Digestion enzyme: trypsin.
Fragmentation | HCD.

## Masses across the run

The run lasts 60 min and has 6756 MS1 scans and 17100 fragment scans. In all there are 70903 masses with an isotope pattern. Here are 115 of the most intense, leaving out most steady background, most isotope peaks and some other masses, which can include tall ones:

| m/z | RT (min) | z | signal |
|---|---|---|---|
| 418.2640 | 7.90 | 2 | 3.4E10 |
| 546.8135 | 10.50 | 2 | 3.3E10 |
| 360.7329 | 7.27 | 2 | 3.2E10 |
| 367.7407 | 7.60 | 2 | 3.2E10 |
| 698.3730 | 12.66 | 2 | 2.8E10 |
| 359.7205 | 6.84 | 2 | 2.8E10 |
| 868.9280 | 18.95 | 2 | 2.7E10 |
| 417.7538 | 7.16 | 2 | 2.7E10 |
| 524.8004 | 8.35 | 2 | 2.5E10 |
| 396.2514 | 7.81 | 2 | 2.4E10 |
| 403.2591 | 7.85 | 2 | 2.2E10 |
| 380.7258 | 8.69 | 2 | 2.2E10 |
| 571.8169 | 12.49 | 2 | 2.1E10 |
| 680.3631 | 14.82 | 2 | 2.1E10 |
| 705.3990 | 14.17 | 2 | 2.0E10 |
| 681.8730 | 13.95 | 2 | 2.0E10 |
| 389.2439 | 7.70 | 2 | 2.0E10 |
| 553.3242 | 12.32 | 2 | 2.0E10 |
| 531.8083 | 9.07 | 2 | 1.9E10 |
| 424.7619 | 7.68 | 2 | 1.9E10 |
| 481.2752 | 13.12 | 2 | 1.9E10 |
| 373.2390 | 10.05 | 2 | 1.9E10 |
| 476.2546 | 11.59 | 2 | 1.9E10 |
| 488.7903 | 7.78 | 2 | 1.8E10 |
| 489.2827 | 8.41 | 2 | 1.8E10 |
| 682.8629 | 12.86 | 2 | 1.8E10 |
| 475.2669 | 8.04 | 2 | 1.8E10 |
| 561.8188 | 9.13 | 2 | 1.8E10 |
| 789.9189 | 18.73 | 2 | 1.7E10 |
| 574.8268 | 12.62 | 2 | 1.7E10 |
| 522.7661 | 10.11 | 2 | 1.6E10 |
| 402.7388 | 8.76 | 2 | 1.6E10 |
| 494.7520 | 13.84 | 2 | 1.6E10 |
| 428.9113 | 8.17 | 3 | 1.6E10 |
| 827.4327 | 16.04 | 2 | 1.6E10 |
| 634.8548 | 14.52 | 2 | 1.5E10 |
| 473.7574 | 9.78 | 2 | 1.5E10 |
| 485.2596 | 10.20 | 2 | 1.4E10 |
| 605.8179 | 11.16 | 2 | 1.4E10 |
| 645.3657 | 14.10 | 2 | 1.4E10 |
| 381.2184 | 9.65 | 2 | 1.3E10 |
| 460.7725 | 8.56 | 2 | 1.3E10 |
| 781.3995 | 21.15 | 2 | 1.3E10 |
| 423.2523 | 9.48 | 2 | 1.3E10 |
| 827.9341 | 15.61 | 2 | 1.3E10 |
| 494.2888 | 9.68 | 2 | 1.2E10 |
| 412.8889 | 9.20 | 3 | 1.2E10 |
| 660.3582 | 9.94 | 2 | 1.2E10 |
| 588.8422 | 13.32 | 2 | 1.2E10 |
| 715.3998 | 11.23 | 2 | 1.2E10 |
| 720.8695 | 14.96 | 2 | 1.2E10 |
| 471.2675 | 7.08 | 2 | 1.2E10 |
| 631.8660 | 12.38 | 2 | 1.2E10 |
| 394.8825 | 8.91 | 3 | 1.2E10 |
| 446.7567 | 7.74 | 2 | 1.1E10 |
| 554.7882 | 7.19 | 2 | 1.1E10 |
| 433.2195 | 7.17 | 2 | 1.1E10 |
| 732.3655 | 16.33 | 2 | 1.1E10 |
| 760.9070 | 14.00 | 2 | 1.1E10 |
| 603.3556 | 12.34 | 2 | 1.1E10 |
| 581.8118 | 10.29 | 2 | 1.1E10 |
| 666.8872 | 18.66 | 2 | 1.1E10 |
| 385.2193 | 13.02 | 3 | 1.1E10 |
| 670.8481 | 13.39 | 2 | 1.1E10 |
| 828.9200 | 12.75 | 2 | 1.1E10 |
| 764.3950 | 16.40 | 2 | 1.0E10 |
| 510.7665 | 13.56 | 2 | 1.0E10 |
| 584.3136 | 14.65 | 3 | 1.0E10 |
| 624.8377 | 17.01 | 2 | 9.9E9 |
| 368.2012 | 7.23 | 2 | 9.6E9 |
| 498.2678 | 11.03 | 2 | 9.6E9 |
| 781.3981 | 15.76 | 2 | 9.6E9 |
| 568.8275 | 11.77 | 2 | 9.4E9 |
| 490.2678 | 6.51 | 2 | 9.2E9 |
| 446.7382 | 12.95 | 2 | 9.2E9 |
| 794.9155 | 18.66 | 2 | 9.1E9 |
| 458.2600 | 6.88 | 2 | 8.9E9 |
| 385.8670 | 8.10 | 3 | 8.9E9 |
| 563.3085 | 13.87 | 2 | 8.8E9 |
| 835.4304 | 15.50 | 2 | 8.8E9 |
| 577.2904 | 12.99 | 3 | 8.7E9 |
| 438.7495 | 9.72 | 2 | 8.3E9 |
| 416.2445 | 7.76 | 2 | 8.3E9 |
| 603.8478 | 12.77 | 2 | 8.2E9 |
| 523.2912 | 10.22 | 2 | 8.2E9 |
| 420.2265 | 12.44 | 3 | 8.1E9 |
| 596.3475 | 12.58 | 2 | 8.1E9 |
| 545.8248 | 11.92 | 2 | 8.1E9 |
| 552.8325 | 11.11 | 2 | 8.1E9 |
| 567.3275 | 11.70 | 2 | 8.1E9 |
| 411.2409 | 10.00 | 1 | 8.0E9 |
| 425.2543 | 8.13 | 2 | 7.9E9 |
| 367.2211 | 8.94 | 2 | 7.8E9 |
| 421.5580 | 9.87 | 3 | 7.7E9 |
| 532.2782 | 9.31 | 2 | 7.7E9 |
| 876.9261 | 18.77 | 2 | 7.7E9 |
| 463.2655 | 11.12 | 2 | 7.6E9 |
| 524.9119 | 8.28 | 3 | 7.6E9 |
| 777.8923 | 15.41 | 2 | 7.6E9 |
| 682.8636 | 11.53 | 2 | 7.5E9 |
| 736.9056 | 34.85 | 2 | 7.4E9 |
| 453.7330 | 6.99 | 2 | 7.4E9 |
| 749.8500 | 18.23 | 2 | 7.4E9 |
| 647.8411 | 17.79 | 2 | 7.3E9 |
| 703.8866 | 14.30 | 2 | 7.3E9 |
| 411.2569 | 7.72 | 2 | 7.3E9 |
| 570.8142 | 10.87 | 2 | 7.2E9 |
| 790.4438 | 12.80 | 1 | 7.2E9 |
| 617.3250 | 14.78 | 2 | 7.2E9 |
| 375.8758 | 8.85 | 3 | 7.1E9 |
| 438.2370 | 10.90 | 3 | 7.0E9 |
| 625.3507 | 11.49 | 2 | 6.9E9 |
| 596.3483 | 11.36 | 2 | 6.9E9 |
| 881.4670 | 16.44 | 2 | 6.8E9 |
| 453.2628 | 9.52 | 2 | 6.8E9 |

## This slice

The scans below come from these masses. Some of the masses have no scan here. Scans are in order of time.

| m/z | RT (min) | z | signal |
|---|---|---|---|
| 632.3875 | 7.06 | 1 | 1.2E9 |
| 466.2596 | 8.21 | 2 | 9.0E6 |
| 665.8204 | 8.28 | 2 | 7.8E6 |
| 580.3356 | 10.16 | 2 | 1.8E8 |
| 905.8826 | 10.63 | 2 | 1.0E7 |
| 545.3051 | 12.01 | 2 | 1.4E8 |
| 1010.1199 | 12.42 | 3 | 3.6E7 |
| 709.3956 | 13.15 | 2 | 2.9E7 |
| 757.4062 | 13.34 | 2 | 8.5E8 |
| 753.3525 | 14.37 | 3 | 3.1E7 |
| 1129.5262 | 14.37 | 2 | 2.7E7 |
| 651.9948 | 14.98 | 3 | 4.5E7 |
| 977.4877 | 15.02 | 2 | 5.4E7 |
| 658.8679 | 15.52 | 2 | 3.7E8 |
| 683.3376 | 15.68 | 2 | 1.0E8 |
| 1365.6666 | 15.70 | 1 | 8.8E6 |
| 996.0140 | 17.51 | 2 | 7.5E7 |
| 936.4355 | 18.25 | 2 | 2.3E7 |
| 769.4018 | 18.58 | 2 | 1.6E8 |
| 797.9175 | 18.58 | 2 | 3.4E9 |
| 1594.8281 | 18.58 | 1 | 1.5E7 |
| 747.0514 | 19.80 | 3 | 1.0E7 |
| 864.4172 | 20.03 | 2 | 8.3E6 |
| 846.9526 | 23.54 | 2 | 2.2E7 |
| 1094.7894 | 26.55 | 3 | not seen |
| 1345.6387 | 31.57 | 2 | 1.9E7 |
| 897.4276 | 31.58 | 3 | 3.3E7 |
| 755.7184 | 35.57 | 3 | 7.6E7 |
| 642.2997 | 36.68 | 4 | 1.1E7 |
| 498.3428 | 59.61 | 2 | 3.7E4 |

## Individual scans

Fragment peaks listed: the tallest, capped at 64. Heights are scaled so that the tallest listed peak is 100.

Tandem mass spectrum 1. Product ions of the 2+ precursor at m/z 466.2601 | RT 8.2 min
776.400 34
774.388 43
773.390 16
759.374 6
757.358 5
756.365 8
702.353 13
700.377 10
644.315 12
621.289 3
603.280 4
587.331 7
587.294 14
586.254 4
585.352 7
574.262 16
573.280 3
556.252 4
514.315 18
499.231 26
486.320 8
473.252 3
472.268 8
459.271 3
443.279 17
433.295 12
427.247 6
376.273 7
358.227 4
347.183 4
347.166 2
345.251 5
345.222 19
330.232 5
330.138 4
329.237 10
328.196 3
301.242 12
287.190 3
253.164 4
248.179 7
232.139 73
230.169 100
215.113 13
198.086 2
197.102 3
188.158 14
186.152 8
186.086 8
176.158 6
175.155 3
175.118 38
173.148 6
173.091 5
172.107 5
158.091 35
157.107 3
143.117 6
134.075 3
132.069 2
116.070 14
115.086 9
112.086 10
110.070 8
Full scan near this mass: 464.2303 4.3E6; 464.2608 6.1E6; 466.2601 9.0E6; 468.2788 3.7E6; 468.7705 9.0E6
Best candidate: [TMT6plex]-VNAADGR
Confidence: firm, 99%
Peaks accounted for:
175.118  y1
232.139  y2
347.166  y3
603.280  y6
329.237  b1
443.279  b2
514.315  b3
585.352  b4
700.377  b5
157.107  y1-18
158.091  y1-17
215.113  y2-17
330.138  y3-17
586.254  y6-17
301.242  a1
486.320  a3
112.086  immonium R-17
230.169  whole tag

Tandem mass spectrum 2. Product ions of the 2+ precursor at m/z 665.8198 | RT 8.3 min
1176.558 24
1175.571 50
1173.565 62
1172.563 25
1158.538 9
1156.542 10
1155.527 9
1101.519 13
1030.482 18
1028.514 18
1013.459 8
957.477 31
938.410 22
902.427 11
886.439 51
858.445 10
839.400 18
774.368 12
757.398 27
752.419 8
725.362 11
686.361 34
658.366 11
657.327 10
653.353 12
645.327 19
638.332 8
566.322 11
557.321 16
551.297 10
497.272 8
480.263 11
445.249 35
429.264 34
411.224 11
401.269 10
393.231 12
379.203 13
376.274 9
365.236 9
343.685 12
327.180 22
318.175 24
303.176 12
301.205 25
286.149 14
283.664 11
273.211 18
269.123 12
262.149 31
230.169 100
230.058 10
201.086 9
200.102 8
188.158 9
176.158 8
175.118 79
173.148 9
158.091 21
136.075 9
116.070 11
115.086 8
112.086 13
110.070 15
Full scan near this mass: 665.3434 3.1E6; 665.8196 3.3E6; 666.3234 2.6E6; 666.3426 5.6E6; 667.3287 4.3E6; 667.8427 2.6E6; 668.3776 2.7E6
Best candidate: [TMT6plex]-YSASSNTESR
Confidence: firm, 99%
Peaks accounted for:
175.118  y1
262.149  y2
938.410  y9
393.231  b1
480.263  b2
551.297  b3
638.332  b4
725.362  b5
839.400  b6
158.091  y1-17
365.236  a1
112.086  immonium R-17
136.075  immonium Y
230.169  whole tag
Another precursor seems to contribute: [TMT6plex]-AQQEAEAAQR (2+, m/z 665.84): y2 303.176, b2 429.264, y4 445.249, b3 557.321, y6 645.327, b4 686.361, b5 757.398, y7 774.368, b6 886.439, y8 902.427, b7 957.477, b8 1028.514, y9 1030.482

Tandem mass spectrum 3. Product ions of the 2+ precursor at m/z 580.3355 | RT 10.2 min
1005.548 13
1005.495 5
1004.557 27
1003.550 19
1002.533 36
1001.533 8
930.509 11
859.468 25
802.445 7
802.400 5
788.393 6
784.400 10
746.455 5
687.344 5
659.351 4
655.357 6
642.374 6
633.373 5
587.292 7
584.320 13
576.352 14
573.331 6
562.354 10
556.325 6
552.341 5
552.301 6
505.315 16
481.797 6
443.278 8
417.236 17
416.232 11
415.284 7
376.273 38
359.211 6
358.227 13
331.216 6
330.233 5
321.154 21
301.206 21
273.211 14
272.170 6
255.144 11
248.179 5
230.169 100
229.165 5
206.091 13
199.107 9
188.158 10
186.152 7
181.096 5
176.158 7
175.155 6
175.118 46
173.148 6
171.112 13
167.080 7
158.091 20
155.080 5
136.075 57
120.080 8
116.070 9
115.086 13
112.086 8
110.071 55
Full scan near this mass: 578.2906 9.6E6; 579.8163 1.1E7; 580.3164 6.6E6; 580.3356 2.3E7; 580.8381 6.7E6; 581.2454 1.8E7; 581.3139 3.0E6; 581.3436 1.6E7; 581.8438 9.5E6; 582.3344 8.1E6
Best candidate: [TMT6plex]-AGPEAEK[TMT6plex]
Confidence: firm, 98%
Peaks accounted for:
376.273  y1
505.315  y2
576.352  y3
802.445  y5
859.468  y6
301.206  b1
358.227  b2
584.320  b4
655.357  b5
784.400  b6
273.211  a1
330.233  a2
556.325  a4
230.169  whole tag

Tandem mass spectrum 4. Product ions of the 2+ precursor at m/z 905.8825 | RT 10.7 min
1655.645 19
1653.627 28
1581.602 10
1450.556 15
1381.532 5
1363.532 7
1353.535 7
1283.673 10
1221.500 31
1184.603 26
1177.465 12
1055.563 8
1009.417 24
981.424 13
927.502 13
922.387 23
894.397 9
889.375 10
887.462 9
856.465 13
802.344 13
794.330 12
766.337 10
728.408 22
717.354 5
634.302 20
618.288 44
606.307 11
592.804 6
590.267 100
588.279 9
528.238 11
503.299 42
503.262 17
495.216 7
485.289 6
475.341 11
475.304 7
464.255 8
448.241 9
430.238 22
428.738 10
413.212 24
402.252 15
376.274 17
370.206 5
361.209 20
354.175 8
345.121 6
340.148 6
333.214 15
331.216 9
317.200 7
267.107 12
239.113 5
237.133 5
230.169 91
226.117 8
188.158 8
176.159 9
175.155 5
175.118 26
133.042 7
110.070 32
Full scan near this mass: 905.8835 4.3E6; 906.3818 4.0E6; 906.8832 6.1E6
Best candidate: [TMT6plex]-MSGEC[Carbamidomethyl]QSPDC[Carbamidomethyl]PGTR
Confidence: firm, 99%
Peaks accounted for:
175.118  y1
430.238  y4
590.267  y5
802.344  y7
889.375  y8
1177.465  y10
1363.532  y12
1450.556  y13
361.209  b1
448.241  b2
634.302  b4
794.330  b5
922.387  b6
1009.417  b7
1221.500  b9
1381.532  b10
413.212  y4-17
333.214  a1
606.307  a4
766.337  a5
894.397  a6
981.424  a7
1353.535  a10
133.042  immonium C(cam)
230.169  whole tag

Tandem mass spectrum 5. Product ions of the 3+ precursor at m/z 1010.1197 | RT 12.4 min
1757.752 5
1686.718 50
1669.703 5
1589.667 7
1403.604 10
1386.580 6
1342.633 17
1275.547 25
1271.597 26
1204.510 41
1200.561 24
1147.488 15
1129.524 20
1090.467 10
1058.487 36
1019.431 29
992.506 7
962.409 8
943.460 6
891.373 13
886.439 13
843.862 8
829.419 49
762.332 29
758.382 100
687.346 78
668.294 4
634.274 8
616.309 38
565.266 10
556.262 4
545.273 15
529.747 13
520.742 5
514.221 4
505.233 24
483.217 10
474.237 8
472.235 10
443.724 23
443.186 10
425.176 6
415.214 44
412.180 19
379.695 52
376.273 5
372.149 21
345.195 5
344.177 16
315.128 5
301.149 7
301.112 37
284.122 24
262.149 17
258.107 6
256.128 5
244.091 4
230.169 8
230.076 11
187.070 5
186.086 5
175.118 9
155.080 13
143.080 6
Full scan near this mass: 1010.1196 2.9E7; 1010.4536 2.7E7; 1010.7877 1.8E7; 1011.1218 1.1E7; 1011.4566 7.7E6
Best candidate: [TMT6plex]-DEAAAAAGGDAAAAPGEQAGGAGAEGAEGGESR
Confidence: firm, 99%
Peaks accounted for:
175.118  y1
262.149  y2
505.233  y5
634.274  y6
762.332  y8
891.373  y9
962.409  y10
1019.431  y11
1090.467  y12
1147.488  y13
1204.510  y14
1275.547  y15
1403.604  y16
1589.667  y18
1686.718  y19
843.862  y19^2
1757.752  y20
345.195  b1
474.237  b2
545.273  b3
616.309  b4
687.346  b5
758.382  b6
829.419  b7
886.439  b8
943.460  b9
1058.487  b10
1129.524  b11
1200.561  b12
1271.597  b13
1342.633  b14
1386.580  y16-17
1669.703  y19-17
143.080  int AA
155.080  int PG
186.086  int AGG
187.070  int DA
230.076  int GGD
244.091  int GDA
258.107  int EQ
284.122  int PGE
301.112  int AGGD
315.128  int GEQ
412.180  int PGEQ
483.217  int PGEQA
230.169  whole tag

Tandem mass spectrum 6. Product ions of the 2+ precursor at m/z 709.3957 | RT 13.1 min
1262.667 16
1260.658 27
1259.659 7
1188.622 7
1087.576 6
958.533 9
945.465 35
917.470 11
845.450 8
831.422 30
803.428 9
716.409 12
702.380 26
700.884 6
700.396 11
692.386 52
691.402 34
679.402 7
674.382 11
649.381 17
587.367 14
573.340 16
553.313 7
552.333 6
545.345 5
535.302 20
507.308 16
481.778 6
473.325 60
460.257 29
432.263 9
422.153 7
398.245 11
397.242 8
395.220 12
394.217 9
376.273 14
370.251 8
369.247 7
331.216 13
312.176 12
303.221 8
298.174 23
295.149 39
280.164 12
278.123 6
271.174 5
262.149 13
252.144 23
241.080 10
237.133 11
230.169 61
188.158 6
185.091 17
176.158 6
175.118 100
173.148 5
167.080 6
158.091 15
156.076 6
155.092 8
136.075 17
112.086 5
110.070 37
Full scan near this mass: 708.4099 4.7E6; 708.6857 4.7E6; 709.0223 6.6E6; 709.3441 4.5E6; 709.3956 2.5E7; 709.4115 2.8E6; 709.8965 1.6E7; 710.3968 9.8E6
Best candidate: [TMT6plex]-TELEENPK[TMT6plex]
Confidence: firm, 99%
Peaks accounted for:
376.273  y1
473.325  y2
587.367  y3
716.409  y4
845.450  y5
958.533  y6
1087.576  y7
331.216  b1
460.257  b2
573.340  b3
702.380  b4
831.422  b5
945.465  b6
303.221  a1
432.263  a2
545.345  a3
803.428  a5
917.470  a6
700.396  precursor-18^2
700.884  precursor-17^2
230.169  whole tag

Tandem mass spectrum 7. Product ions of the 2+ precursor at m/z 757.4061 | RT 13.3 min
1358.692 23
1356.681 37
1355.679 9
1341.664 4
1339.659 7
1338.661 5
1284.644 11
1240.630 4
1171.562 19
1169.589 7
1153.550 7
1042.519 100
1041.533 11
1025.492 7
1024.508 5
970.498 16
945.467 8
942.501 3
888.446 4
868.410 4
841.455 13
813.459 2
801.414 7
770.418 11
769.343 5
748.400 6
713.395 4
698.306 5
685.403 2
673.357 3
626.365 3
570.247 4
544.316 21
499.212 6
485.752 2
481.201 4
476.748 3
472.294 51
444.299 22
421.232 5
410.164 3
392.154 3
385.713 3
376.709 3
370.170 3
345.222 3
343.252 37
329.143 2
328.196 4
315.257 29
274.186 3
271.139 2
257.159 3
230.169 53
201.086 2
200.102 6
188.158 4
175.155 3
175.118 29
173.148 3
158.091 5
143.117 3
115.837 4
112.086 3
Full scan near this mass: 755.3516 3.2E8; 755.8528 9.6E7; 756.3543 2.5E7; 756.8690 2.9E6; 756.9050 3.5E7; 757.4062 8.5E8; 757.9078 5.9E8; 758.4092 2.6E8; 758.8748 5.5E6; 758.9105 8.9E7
Best candidate: [TMT6plex]-LEPGSGAEAQAVR
Confidence: firm, 99%
Peaks accounted for:
175.118  y1
274.186  y2
345.222  y3
544.316  y5
673.357  y6
801.414  y8
888.446  y9
945.467  y10
1042.519  y11
1171.562  y12
343.252  b1
472.294  b2
626.365  b4
713.395  b5
770.418  b6
841.455  b7
970.498  b8
1041.533  b9
1169.589  b10
1240.630  b11
158.091  y1-17
257.159  y2-17
328.196  y3-17
1024.508  y11-18
1025.492  y11-17
1153.550  y12-18
315.257  a1
444.299  a2
685.403  a5
813.459  a7
942.501  a8
748.400  precursor-18^2
200.102  int AQ
201.086  int AE
271.139  int AQA
329.143  int EAQ
370.170  int PGSGA
499.212  int PGSGAE
112.086  immonium R-17
230.169  whole tag

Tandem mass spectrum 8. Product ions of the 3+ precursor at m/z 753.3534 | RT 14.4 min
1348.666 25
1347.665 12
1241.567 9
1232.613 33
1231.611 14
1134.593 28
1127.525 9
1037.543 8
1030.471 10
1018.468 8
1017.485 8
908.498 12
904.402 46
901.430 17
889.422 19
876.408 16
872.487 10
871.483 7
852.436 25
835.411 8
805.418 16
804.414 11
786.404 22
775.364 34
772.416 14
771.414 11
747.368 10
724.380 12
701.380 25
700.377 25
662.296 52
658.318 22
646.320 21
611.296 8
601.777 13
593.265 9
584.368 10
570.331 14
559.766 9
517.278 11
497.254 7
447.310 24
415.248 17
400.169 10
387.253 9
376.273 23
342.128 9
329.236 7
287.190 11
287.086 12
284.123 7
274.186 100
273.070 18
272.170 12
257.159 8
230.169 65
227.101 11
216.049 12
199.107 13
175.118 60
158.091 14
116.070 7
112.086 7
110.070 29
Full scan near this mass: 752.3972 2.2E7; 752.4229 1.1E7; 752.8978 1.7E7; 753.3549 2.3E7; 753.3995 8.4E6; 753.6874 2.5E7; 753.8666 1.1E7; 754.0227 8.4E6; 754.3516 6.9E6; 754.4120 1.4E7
Best candidate: [TMT6plex]-ASEEEEIGGPEDSEAVQPR
Confidence: firm, 99%
Peaks accounted for:
175.118  y1
272.170  y2
570.331  y5
786.404  y7
901.430  y8
1030.471  y9
1127.525  y10
1241.567  y12
517.278  b3
646.320  b4
775.364  b5
904.402  b6
1017.485  b7
158.091  y1-17
747.368  a5
876.408  a6
284.123  int GPE
342.128  int PED
112.086  immonium R-17
230.169  whole tag

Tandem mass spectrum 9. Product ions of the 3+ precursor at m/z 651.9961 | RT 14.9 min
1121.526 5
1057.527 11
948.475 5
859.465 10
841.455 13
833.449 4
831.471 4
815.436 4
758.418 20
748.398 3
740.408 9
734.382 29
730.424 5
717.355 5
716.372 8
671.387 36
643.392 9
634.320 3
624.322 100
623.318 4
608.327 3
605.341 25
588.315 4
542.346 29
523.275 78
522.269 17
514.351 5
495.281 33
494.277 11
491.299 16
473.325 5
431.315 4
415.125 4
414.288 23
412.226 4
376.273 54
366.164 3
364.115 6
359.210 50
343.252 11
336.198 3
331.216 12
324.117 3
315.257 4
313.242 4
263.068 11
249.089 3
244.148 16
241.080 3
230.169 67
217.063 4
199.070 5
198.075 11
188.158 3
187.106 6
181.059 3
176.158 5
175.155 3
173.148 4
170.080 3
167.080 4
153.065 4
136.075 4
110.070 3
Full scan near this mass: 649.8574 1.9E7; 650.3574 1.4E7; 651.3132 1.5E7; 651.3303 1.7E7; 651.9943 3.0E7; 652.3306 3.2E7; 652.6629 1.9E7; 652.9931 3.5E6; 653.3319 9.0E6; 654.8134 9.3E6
Best candidate: [TMT6plex]-LAQESTM[Oxidation]DVENDK[TMT6plex]
Confidence: firm, 99%
Peaks accounted for:
376.273  y1
491.299  y2
605.341  y3
734.382  y4
833.449  y5
948.475  y6
343.252  b1
414.288  b2
542.346  b3
671.387  b4
758.418  b5
859.465  b6
1121.526  b8
588.315  y3-17
716.372  y4-18
717.355  y4-17
815.436  y5-18
740.408  b5-18
841.455  b6-18
1057.527  b8-64
315.257  a1
514.351  a3
643.392  a4
730.424  a5
831.471  a6
364.115  int TM[Oxidation]D
230.169  whole tag

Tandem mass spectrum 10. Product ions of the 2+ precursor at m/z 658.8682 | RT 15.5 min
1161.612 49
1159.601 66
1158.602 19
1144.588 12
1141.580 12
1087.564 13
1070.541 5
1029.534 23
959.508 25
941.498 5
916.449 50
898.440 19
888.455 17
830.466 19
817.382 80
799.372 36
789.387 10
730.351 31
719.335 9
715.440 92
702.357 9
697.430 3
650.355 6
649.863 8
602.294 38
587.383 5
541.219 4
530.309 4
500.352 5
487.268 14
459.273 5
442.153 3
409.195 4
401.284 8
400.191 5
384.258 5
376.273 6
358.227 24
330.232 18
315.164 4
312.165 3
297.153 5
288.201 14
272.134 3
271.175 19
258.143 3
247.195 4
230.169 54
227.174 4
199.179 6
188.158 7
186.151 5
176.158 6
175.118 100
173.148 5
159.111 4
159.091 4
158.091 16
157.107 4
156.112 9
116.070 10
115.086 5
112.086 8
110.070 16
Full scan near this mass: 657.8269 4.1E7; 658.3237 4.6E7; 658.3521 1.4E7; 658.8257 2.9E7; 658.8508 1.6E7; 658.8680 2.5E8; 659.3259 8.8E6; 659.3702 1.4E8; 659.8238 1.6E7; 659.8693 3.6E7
Best candidate: [TMT6plex]-QEN[Deamidated]GASVILR
Confidence: firm, 99%
Peaks accounted for:
175.118  y1
288.201  y2
401.284  y3
500.352  y4
587.383  y5
715.440  y7
830.466  y8
959.508  y9
358.227  b1
487.268  b2
602.294  b3
730.351  b5
817.382  b6
916.449  b7
1029.534  b8
157.107  y1-18
158.091  y1-17
271.175  y2-17
384.258  y3-17
697.430  y7-18
941.498  y9-18
799.372  b6-18
898.440  b7-18
330.232  a1
459.273  a2
702.357  a5
789.387  a6
888.455  a7
649.863  precursor-18^2
650.355  precursor-17^2
199.179  int IL-28
227.174  int IL
258.143  int ASV
315.164  int GASV
112.086  immonium R-17
230.169  whole tag

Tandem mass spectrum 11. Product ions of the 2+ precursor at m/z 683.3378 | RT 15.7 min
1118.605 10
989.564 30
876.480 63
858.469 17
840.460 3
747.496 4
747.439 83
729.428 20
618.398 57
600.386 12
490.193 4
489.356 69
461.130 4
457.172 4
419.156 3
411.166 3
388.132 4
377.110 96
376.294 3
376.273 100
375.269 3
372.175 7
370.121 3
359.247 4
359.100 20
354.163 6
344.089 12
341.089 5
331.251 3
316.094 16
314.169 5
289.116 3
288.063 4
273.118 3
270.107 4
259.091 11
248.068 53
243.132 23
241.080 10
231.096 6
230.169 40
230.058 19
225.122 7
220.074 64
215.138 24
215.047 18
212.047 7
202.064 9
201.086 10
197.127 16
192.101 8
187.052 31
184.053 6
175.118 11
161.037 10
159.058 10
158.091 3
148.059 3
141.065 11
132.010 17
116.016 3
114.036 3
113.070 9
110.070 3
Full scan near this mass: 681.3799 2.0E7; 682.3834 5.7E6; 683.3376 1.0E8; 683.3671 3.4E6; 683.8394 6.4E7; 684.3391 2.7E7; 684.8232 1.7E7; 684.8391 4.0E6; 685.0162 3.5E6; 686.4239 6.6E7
Best candidate: C[Carbamidomethyl]SELEEELK[TMT6plex]
Confidence: firm, 99%
Peaks accounted for:
376.273  y1
489.356  y2
618.398  y3
747.439  y4
876.480  y5
989.564  y6
1118.605  y7
248.068  b2
377.110  b3
490.193  b4
359.247  y1-17
600.386  y3-18
729.428  y4-18
858.469  y5-18
230.058  b2-18
359.100  b3-18
220.074  a2
215.138  int EL-28
225.122  int EL-18
231.096  int EE-28
241.080  int EE-18
243.132  int EL
259.091  int EE
354.163  int ELE-18
370.121  int EEE-18
372.175  int ELE
388.132  int EEE
230.169  whole tag

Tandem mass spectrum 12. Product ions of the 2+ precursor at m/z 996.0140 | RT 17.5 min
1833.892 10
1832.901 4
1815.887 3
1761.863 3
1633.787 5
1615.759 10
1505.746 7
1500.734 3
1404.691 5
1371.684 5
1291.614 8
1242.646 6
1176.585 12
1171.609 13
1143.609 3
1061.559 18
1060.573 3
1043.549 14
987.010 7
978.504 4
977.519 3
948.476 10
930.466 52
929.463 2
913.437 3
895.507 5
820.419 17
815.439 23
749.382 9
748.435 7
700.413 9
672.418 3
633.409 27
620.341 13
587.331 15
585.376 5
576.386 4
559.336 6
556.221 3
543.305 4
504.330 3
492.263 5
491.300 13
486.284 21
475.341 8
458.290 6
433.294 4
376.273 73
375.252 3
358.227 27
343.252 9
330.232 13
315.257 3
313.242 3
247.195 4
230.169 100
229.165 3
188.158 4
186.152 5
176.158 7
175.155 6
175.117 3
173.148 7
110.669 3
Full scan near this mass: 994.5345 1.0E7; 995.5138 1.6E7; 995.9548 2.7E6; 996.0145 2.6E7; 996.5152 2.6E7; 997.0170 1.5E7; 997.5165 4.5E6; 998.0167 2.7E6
Best candidate: [TMT6plex]-QQTLDDLQAEEDK[TMT6plex]
Confidence: firm, 99%
Peaks accounted for:
376.273  y1
491.300  y2
620.341  y3
749.382  y4
820.419  y5
948.476  y6
1061.559  y7
1176.585  y8
1291.614  y9
1404.691  y10
1505.746  y11
1633.787  y12
358.227  b1
486.284  b2
587.331  b3
700.413  b4
815.439  b5
930.466  b6
1043.549  b7
1171.609  b8
1242.646  b9
1371.684  b10
1500.734  b11
1615.759  b12
913.437  b6-17
330.232  a1
458.290  a2
559.336  a3
672.418  a4
1143.609  a8
987.010  precursor-18^2
230.169  whole tag

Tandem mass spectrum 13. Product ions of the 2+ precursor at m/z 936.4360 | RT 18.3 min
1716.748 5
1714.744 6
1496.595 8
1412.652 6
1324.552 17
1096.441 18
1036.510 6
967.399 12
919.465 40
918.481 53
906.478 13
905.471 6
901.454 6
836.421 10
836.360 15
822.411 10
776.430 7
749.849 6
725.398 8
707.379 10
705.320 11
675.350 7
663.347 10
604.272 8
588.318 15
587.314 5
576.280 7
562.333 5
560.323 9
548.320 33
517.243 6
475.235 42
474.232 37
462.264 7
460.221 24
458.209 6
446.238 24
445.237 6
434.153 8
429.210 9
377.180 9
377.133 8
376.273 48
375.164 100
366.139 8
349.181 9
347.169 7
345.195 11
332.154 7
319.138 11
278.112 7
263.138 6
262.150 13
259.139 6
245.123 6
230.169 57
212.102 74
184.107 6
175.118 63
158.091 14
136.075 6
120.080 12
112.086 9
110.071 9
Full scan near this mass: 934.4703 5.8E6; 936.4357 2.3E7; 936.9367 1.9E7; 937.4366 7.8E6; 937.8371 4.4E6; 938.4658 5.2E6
Best candidate: [TMT6plex]-DDGSTMMEIDGDK[TMT6plex]
Confidence: firm, 99%
Peaks accounted for:
376.273  y1
548.320  y3
663.347  y4
776.430  y5
905.471  y6
1036.510  y7
1412.652  y11
345.195  b1
460.221  b2
517.243  b3
604.272  b4
705.320  b5
836.360  b6
967.399  b7
1096.441  b8
1324.552  b10
1496.595  b12
576.280  a4
230.169  whole tag

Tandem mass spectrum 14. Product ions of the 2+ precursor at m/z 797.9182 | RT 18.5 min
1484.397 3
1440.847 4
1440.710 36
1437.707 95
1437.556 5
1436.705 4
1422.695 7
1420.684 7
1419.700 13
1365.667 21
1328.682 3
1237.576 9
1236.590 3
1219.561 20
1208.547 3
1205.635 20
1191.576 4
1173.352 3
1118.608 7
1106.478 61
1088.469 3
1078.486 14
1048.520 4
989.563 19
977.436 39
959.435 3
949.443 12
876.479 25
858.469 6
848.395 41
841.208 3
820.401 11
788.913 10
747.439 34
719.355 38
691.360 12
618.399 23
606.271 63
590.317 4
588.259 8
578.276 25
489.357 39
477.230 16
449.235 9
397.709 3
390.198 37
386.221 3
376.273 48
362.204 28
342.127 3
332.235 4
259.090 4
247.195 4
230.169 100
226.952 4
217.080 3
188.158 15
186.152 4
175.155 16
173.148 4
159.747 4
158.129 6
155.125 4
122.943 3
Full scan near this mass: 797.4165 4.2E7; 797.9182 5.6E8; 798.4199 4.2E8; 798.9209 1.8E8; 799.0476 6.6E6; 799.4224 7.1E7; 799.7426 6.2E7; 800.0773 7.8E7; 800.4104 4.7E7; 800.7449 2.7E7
Compared with scan 11, the neutral mass is about 229.16 Da heavier. Shared peaks include that scan's y1, y2, y3, y4, y5, y6 and y7. Moved by the same mass: that scan's b2 to 477.230, b3 to 606.271, b4 to 719.355.
Best candidate: [TMT6plex]-C[Carbamidomethyl]SELEEELK[TMT6plex]
Confidence: firm, 99%
Peaks accounted for:
376.273  y1
489.357  y2
618.399  y3
747.439  y4
876.479  y5
989.563  y6
1118.608  y7
1205.635  y8
390.198  b1
477.230  b2
606.271  b3
719.355  b4
848.395  b5
977.436  b6
1106.478  b7
1219.561  b8
858.469  y5-18
588.259  b3-18
959.435  b6-18
1088.469  b7-18
362.204  a1
449.235  a2
578.276  a3
691.360  a4
820.401  a5
949.443  a6
1078.486  a7
1191.576  a8
788.913  precursor-18^2
217.080  int SE
259.090  int EE
230.169  whole tag

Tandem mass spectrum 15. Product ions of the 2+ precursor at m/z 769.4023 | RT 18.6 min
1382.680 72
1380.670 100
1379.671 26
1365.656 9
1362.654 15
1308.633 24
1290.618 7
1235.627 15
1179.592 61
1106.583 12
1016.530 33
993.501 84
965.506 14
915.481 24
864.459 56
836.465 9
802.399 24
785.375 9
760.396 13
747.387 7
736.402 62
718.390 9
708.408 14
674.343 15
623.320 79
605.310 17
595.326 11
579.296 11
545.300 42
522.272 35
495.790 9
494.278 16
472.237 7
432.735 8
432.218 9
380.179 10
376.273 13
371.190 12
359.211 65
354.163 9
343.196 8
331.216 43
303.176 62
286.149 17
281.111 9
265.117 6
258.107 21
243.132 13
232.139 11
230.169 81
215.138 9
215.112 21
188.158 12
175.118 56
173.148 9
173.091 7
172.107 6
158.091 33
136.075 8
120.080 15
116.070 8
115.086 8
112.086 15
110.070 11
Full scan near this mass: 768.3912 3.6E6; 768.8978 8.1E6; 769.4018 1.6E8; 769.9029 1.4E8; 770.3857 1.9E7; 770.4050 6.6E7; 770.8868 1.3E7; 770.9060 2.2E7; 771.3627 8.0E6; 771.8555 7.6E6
Best candidate: [TMT6plex]-EYTIQEIEAGR
Confidence: firm, 99%
Peaks accounted for:
175.118  y1
232.139  y2
303.176  y3
432.218  y4
545.300  y5
674.343  y6
802.399  y7
915.481  y8
1016.530  y9
1179.592  y10
359.211  b1
522.272  b2
623.320  b3
736.402  b4
864.459  b5
993.501  b6
1106.583  b7
1235.627  b8
158.091  y1-17
215.112  y2-17
286.149  y3-17
785.375  y7-17
605.310  b3-18
718.390  b4-18
331.216  a1
494.278  a2
595.326  a3
708.408  a4
836.465  a5
965.506  a6
760.396  precursor-18^2
215.138  int TI
243.132  int EI
258.107  int QE
265.117  int YT
343.196  int TIQ
371.190  int IQE
472.237  int TIQE
112.086  immonium R-17
136.075  immonium Y
230.169  whole tag

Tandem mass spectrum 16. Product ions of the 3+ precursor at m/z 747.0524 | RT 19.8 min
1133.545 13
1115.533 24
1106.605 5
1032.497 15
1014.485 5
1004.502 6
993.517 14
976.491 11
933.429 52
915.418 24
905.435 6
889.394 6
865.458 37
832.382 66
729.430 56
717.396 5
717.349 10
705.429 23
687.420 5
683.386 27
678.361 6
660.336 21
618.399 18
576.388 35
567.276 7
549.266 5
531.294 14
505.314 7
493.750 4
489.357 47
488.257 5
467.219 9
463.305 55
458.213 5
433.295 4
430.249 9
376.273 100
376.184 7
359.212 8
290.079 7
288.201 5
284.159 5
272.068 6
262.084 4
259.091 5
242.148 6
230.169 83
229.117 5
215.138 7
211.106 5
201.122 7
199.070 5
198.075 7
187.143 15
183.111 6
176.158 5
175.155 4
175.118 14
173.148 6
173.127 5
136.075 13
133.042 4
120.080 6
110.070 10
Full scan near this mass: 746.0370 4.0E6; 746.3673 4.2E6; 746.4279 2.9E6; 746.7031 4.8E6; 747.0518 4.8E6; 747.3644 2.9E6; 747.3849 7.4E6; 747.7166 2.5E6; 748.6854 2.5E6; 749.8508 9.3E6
Best candidate: [TMT6plex]-EATEGDTVTLQC[Carbamidomethyl]ELSK[TMT6plex]
Confidence: firm, 99%
Peaks accounted for:
376.273  y1
463.305  y2
576.388  y3
705.429  y4
865.458  y5
993.517  y6
1106.605  y7
359.212  b1
430.249  b2
531.294  b3
660.336  b4
832.382  b6
933.429  b7
1032.497  b8
1133.545  b9
687.420  y4-18
976.491  y6-17
488.257  y6-18^2
915.418  b7-18
1014.485  b8-18
1115.533  b9-18
905.435  a7
1004.502  a8
173.127  int TV-28
183.111  int TV-18
187.143  int TL-28
201.122  int TV
215.138  int TL
242.148  int LQ
262.084  int C[Carbamidomethyl]E-28
272.068  int C[Carbamidomethyl]E-18
290.079  int C[Carbamidomethyl]E
133.042  immonium C(cam)
230.169  whole tag

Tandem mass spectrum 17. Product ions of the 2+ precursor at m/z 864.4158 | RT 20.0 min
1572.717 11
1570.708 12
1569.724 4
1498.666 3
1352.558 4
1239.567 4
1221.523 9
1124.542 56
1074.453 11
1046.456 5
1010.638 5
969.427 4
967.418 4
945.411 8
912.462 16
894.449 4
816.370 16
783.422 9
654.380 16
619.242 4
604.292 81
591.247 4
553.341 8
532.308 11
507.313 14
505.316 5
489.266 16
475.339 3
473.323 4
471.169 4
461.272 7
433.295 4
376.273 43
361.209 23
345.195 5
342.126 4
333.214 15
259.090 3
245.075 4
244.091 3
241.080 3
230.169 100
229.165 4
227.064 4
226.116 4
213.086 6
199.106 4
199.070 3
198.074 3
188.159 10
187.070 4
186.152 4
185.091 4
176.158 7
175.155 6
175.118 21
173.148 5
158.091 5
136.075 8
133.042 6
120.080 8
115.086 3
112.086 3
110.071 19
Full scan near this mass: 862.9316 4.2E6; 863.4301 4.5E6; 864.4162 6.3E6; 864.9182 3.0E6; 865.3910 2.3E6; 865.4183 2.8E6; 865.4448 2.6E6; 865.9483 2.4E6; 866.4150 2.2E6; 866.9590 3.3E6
Best candidate: [TMT6plex]-MQDPDEEFMK[TMT6plex]
Confidence: firm, 99%
Peaks accounted for:
376.273  y1
507.313  y2
654.380  y3
783.422  y4
912.462  y5
1124.542  y7
1239.567  y8
361.209  b1
489.266  b2
604.292  b3
816.370  b5
945.411  b6
1074.453  b7
1221.523  b8
1352.558  b9
894.449  y5-18
333.214  a1
461.272  a2
1046.456  a7
185.091  int DP-28
213.086  int DP
227.064  int DE-18
241.080  int EE-18
244.091  int QD
245.075  int DE
259.090  int EE
342.126  int PDE
471.169  int PDEE
120.080  immonium F
230.169  whole tag

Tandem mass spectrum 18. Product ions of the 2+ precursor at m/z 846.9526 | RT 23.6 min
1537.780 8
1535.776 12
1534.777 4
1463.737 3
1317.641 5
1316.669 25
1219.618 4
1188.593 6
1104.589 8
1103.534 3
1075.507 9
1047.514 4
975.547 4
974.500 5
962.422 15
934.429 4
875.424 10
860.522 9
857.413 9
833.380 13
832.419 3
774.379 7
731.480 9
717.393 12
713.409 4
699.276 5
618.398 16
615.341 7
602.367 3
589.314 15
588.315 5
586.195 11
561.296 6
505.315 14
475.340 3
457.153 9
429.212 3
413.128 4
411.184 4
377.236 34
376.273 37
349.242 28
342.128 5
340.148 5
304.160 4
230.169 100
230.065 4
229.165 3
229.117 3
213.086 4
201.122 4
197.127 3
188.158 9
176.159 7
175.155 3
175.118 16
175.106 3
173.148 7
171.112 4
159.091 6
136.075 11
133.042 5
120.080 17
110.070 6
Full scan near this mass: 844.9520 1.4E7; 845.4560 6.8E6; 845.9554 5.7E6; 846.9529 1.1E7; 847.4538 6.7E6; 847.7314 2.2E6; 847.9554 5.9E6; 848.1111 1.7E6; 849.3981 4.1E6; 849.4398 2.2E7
Best candidate: [TMT6plex]-FPDEDEILEK[TMT6plex]
Confidence: firm, 99%
Peaks accounted for:
376.273  y1
505.315  y2
618.398  y3
731.480  y4
860.522  y5
975.547  y6
1104.589  y7
1219.618  y8
1316.669  y9
377.236  b1
589.314  b3
833.380  b5
962.422  b6
1075.507  b7
1188.593  b8
1317.641  b9
349.242  a1
934.429  a6
1047.514  a7
213.086  int PD
342.128  int PDE
457.153  int PDED
586.195  int PDEDE
699.276  int PDEDEI
120.080  immonium F
230.169  whole tag

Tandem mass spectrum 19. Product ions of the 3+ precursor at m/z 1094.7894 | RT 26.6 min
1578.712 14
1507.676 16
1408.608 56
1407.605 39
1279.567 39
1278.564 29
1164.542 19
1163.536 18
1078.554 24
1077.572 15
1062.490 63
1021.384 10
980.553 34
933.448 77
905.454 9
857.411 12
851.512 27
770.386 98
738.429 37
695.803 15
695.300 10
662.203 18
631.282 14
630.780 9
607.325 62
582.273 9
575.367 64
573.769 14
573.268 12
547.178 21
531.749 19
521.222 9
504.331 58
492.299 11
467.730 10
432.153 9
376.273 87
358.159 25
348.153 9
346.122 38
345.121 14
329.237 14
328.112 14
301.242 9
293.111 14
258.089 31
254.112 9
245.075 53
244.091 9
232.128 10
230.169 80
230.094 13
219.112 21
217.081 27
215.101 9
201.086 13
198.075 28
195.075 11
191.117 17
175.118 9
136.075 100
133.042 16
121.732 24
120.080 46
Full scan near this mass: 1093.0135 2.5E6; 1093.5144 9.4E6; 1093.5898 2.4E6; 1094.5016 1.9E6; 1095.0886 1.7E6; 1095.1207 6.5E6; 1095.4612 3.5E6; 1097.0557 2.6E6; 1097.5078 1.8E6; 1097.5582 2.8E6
Best candidate: [TMT6plex]-VYDYYETDEVAFAEYSSPC[Carbamidomethyl]SSDDQNV
Confidence: good, 90%
Peaks accounted for:
232.128  y2
1021.384  y9
329.237  b1
492.299  b2
607.325  b3
770.386  b4
933.448  b5
1062.490  b6
1163.536  b7
1278.564  b8
1407.605  b9
215.101  y2-17
301.242  a1
905.454  a5
328.112  int ETD-18
345.121  int SPC[Carbamidomethyl]
346.122  int ETD
348.153  int FAE
432.153  int SSPC[Carbamidomethyl]
547.178  int PC[Carbamidomethyl]SSD
662.203  int PC[Carbamidomethyl]SSDD
120.080  immonium F
133.042  immonium C(cam)
136.075  immonium Y
230.169  whole tag
1164.542  b7 isotope
1279.567  b8 isotope
1408.608  b9 isotope

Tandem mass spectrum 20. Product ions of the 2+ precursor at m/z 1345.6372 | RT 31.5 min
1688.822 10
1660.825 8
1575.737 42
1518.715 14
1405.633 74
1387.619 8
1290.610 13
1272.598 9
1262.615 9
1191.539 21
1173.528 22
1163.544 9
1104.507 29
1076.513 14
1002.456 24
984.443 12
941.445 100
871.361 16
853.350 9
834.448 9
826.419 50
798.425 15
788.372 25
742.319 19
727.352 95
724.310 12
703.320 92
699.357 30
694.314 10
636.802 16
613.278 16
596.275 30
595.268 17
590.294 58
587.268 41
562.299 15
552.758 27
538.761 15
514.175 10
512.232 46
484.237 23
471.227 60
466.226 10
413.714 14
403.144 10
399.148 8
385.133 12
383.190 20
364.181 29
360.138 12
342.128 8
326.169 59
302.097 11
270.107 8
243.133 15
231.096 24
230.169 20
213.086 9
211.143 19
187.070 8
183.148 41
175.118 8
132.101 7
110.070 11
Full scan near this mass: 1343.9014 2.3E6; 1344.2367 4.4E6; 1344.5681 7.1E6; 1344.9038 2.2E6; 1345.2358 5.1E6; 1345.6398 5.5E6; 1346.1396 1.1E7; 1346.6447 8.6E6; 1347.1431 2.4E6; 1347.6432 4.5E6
Best candidate: [TMT6plex]-SSGEHVDYSVDIGIPLDGETEEL
Confidence: firm, 99%
Peaks accounted for:
132.101  y1
1002.456  y9
590.294  b4
727.352  b5
826.419  b6
941.445  b7
1104.507  b8
1191.539  b9
1290.610  b10
1405.633  b11
703.320  b11^2
1518.715  b12
1575.737  b13
788.372  b13^2
1688.822  b14
243.133  y2-18
984.443  y9-18
1173.528  b9-18
1272.598  b10-18
1387.619  b11-18
694.314  b11-18^2
562.299  a4
699.357  a5
798.425  a6
1076.513  a8
1163.544  a9
1262.615  a10
1660.825  a14
183.148  int IP-28
187.070  int GE
211.143  int IP
213.086  int ET-18
231.096  int ET
302.097  int DGE
326.169  int PLD
342.128  int ETE-18
360.138  int ETE
383.190  int PLDG
403.144  int DGET
512.232  int PLDGE
613.278  int PLDGET
110.070  immonium H
230.169  whole tag

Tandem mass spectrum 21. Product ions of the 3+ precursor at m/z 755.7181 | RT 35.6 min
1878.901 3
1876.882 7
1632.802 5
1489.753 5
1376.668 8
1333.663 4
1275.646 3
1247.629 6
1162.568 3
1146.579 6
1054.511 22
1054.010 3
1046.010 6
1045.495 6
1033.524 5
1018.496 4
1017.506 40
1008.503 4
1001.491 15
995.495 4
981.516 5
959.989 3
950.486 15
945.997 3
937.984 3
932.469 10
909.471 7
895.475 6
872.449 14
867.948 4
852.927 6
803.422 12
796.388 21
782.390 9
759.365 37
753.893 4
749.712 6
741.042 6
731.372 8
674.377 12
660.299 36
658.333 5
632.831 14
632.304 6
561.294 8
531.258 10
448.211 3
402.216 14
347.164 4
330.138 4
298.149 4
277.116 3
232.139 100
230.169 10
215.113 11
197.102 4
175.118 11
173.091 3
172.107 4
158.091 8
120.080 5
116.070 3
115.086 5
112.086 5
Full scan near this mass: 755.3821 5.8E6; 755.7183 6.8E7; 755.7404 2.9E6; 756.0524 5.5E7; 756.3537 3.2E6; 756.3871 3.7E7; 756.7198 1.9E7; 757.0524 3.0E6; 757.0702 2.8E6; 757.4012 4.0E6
Best candidate: [TMT6plex]-GDEEVIETGRFEILTDGR
Confidence: firm, 99%
Peaks accounted for:
175.118  y1
232.139  y2
347.164  y3
448.211  y4
561.294  y5
674.377  y6
803.422  y7
950.486  y8
632.831  y11^2
753.893  y13^2
867.948  y15^2
932.469  y16^2
402.216  b2
531.258  b3
660.299  b4
759.365  b5
872.449  b6
1001.491  b7
658.333  b10^2
796.388  b12^2
852.927  b13^2
909.471  b14^2
959.989  b15^2
1017.506  b16^2
1046.010  b17^2
158.091  y1-17
215.113  y2-17
330.138  y3-17
1146.579  y10-17
1247.629  y11-17
1376.668  y12-17
1489.753  y13-17
1008.503  b16-18^2
632.304  a4
731.372  a5
749.712  precursor-18^3
277.116  int FE
112.086  immonium R-17
120.080  immonium F
230.169  whole tag

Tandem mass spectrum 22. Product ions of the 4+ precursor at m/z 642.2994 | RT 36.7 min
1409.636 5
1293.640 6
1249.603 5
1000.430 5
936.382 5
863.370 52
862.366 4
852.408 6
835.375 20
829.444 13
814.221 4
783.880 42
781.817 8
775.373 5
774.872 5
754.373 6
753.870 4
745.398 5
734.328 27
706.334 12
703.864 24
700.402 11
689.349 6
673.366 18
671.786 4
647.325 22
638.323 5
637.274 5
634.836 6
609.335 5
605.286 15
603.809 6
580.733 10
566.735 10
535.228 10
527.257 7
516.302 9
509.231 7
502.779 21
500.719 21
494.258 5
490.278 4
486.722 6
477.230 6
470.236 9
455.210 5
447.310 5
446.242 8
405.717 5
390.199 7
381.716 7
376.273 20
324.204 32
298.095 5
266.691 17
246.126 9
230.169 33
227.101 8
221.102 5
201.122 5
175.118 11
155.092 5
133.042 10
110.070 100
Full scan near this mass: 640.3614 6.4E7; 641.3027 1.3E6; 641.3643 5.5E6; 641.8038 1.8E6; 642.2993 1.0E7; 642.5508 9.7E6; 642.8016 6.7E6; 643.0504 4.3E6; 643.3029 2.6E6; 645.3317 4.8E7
Best candidate: [TMT6plex]-C[Carbamidomethyl]SQEEHC[Carbamidomethyl]LSSDLEDDRK[TMT6plex]
Confidence: firm, 99%
Peaks accounted for:
376.273  y1
266.691  y2^2
324.204  y3^2
381.716  y4^2
446.242  y5^2
502.779  y6^2
603.809  y8^2
1293.640  y9
647.325  y9^2
703.864  y10^2
783.880  y11^2
852.408  y12^2
390.199  b1
477.230  b2
605.286  b3
734.328  b4
863.370  b5
1000.430  b6
500.719  b6^2
580.733  b7^2
637.274  b8^2
781.817  b11^2
745.398  y4-17
638.323  y9-18^2
774.872  y11-18^2
775.373  y11-17^2
671.786  b9-18^2
706.334  a4
835.375  a5
201.122  int LS
298.095  int HC[Carbamidomethyl]
110.070  immonium H
133.042  immonium C(cam)
230.169  whole tag

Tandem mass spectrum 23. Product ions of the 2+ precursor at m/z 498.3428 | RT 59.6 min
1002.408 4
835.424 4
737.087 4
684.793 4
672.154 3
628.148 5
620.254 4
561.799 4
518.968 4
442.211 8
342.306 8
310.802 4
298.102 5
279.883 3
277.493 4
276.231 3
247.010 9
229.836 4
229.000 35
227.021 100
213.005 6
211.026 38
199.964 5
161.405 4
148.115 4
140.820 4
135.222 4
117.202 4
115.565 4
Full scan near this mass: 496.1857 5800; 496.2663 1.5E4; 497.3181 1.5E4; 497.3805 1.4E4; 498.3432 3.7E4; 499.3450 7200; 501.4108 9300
Best candidate: no reliable match

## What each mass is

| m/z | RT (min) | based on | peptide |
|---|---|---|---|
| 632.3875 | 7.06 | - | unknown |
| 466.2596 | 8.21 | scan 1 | [TMT6plex]-VNAADGR |
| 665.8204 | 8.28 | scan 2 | [TMT6plex]-YSASSNTESR |
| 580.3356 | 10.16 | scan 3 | [TMT6plex]-AGPEAEK[TMT6plex] |
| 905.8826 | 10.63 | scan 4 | [TMT6plex]-MSGEC[Carbamidomethyl]QSPDC[Carbamidomethyl]PGTR |
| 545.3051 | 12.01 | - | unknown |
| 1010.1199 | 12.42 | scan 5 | [TMT6plex]-DEAAAAAGGDAAAAPGEQAGGAGAEGAEGGESR |
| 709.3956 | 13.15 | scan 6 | [TMT6plex]-TELEENPK[TMT6plex] |
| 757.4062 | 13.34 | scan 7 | [TMT6plex]-LEPGSGAEAQAVR |
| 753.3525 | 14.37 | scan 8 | [TMT6plex]-ASEEEEIGGPEDSEAVQPR |
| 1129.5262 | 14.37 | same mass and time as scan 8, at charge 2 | [TMT6plex]-ASEEEEIGGPEDSEAVQPR |
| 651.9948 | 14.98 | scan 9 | [TMT6plex]-LAQESTM[Oxidation]DVENDK[TMT6plex] |
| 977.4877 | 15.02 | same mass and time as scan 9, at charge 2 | [TMT6plex]-LAQESTM[Oxidation]DVENDK[TMT6plex] |
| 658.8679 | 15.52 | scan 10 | [TMT6plex]-QEN[Deamidated]GASVILR |
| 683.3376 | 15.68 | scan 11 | C[Carbamidomethyl]SELEEELK[TMT6plex] |
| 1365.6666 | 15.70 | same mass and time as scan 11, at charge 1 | C[Carbamidomethyl]SELEEELK[TMT6plex] |
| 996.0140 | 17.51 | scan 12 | [TMT6plex]-QQTLDDLQAEEDK[TMT6plex] |
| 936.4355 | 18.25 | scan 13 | [TMT6plex]-DDGSTMMEIDGDK[TMT6plex] |
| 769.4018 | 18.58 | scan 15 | [TMT6plex]-EYTIQEIEAGR |
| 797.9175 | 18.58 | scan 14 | [TMT6plex]-C[Carbamidomethyl]SELEEELK[TMT6plex] |
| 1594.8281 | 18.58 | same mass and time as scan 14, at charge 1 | [TMT6plex]-C[Carbamidomethyl]SELEEELK[TMT6plex] |
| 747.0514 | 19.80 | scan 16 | [TMT6plex]-EATEGDTVTLQC[Carbamidomethyl]ELSK[TMT6plex] |
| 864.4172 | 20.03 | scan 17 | [TMT6plex]-MQDPDEEFMK[TMT6plex] |
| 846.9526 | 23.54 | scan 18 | [TMT6plex]-FPDEDEILEK[TMT6plex] |
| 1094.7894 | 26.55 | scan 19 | [TMT6plex]-VYDYYETDEVAFAEYSSPC[Carbamidomethyl]SSDDQNV |
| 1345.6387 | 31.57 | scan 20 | [TMT6plex]-SSGEHVDYSVDIGIPLDGETEEL |
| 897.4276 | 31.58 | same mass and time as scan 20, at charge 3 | [TMT6plex]-SSGEHVDYSVDIGIPLDGETEEL |
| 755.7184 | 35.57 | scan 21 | [TMT6plex]-GDEEVIETGRFEILTDGR |
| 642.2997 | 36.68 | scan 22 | [TMT6plex]-C[Carbamidomethyl]SQEEHC[Carbamidomethyl]LSSDLEDDRK[TMT6plex] |
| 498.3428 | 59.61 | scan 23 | unknown |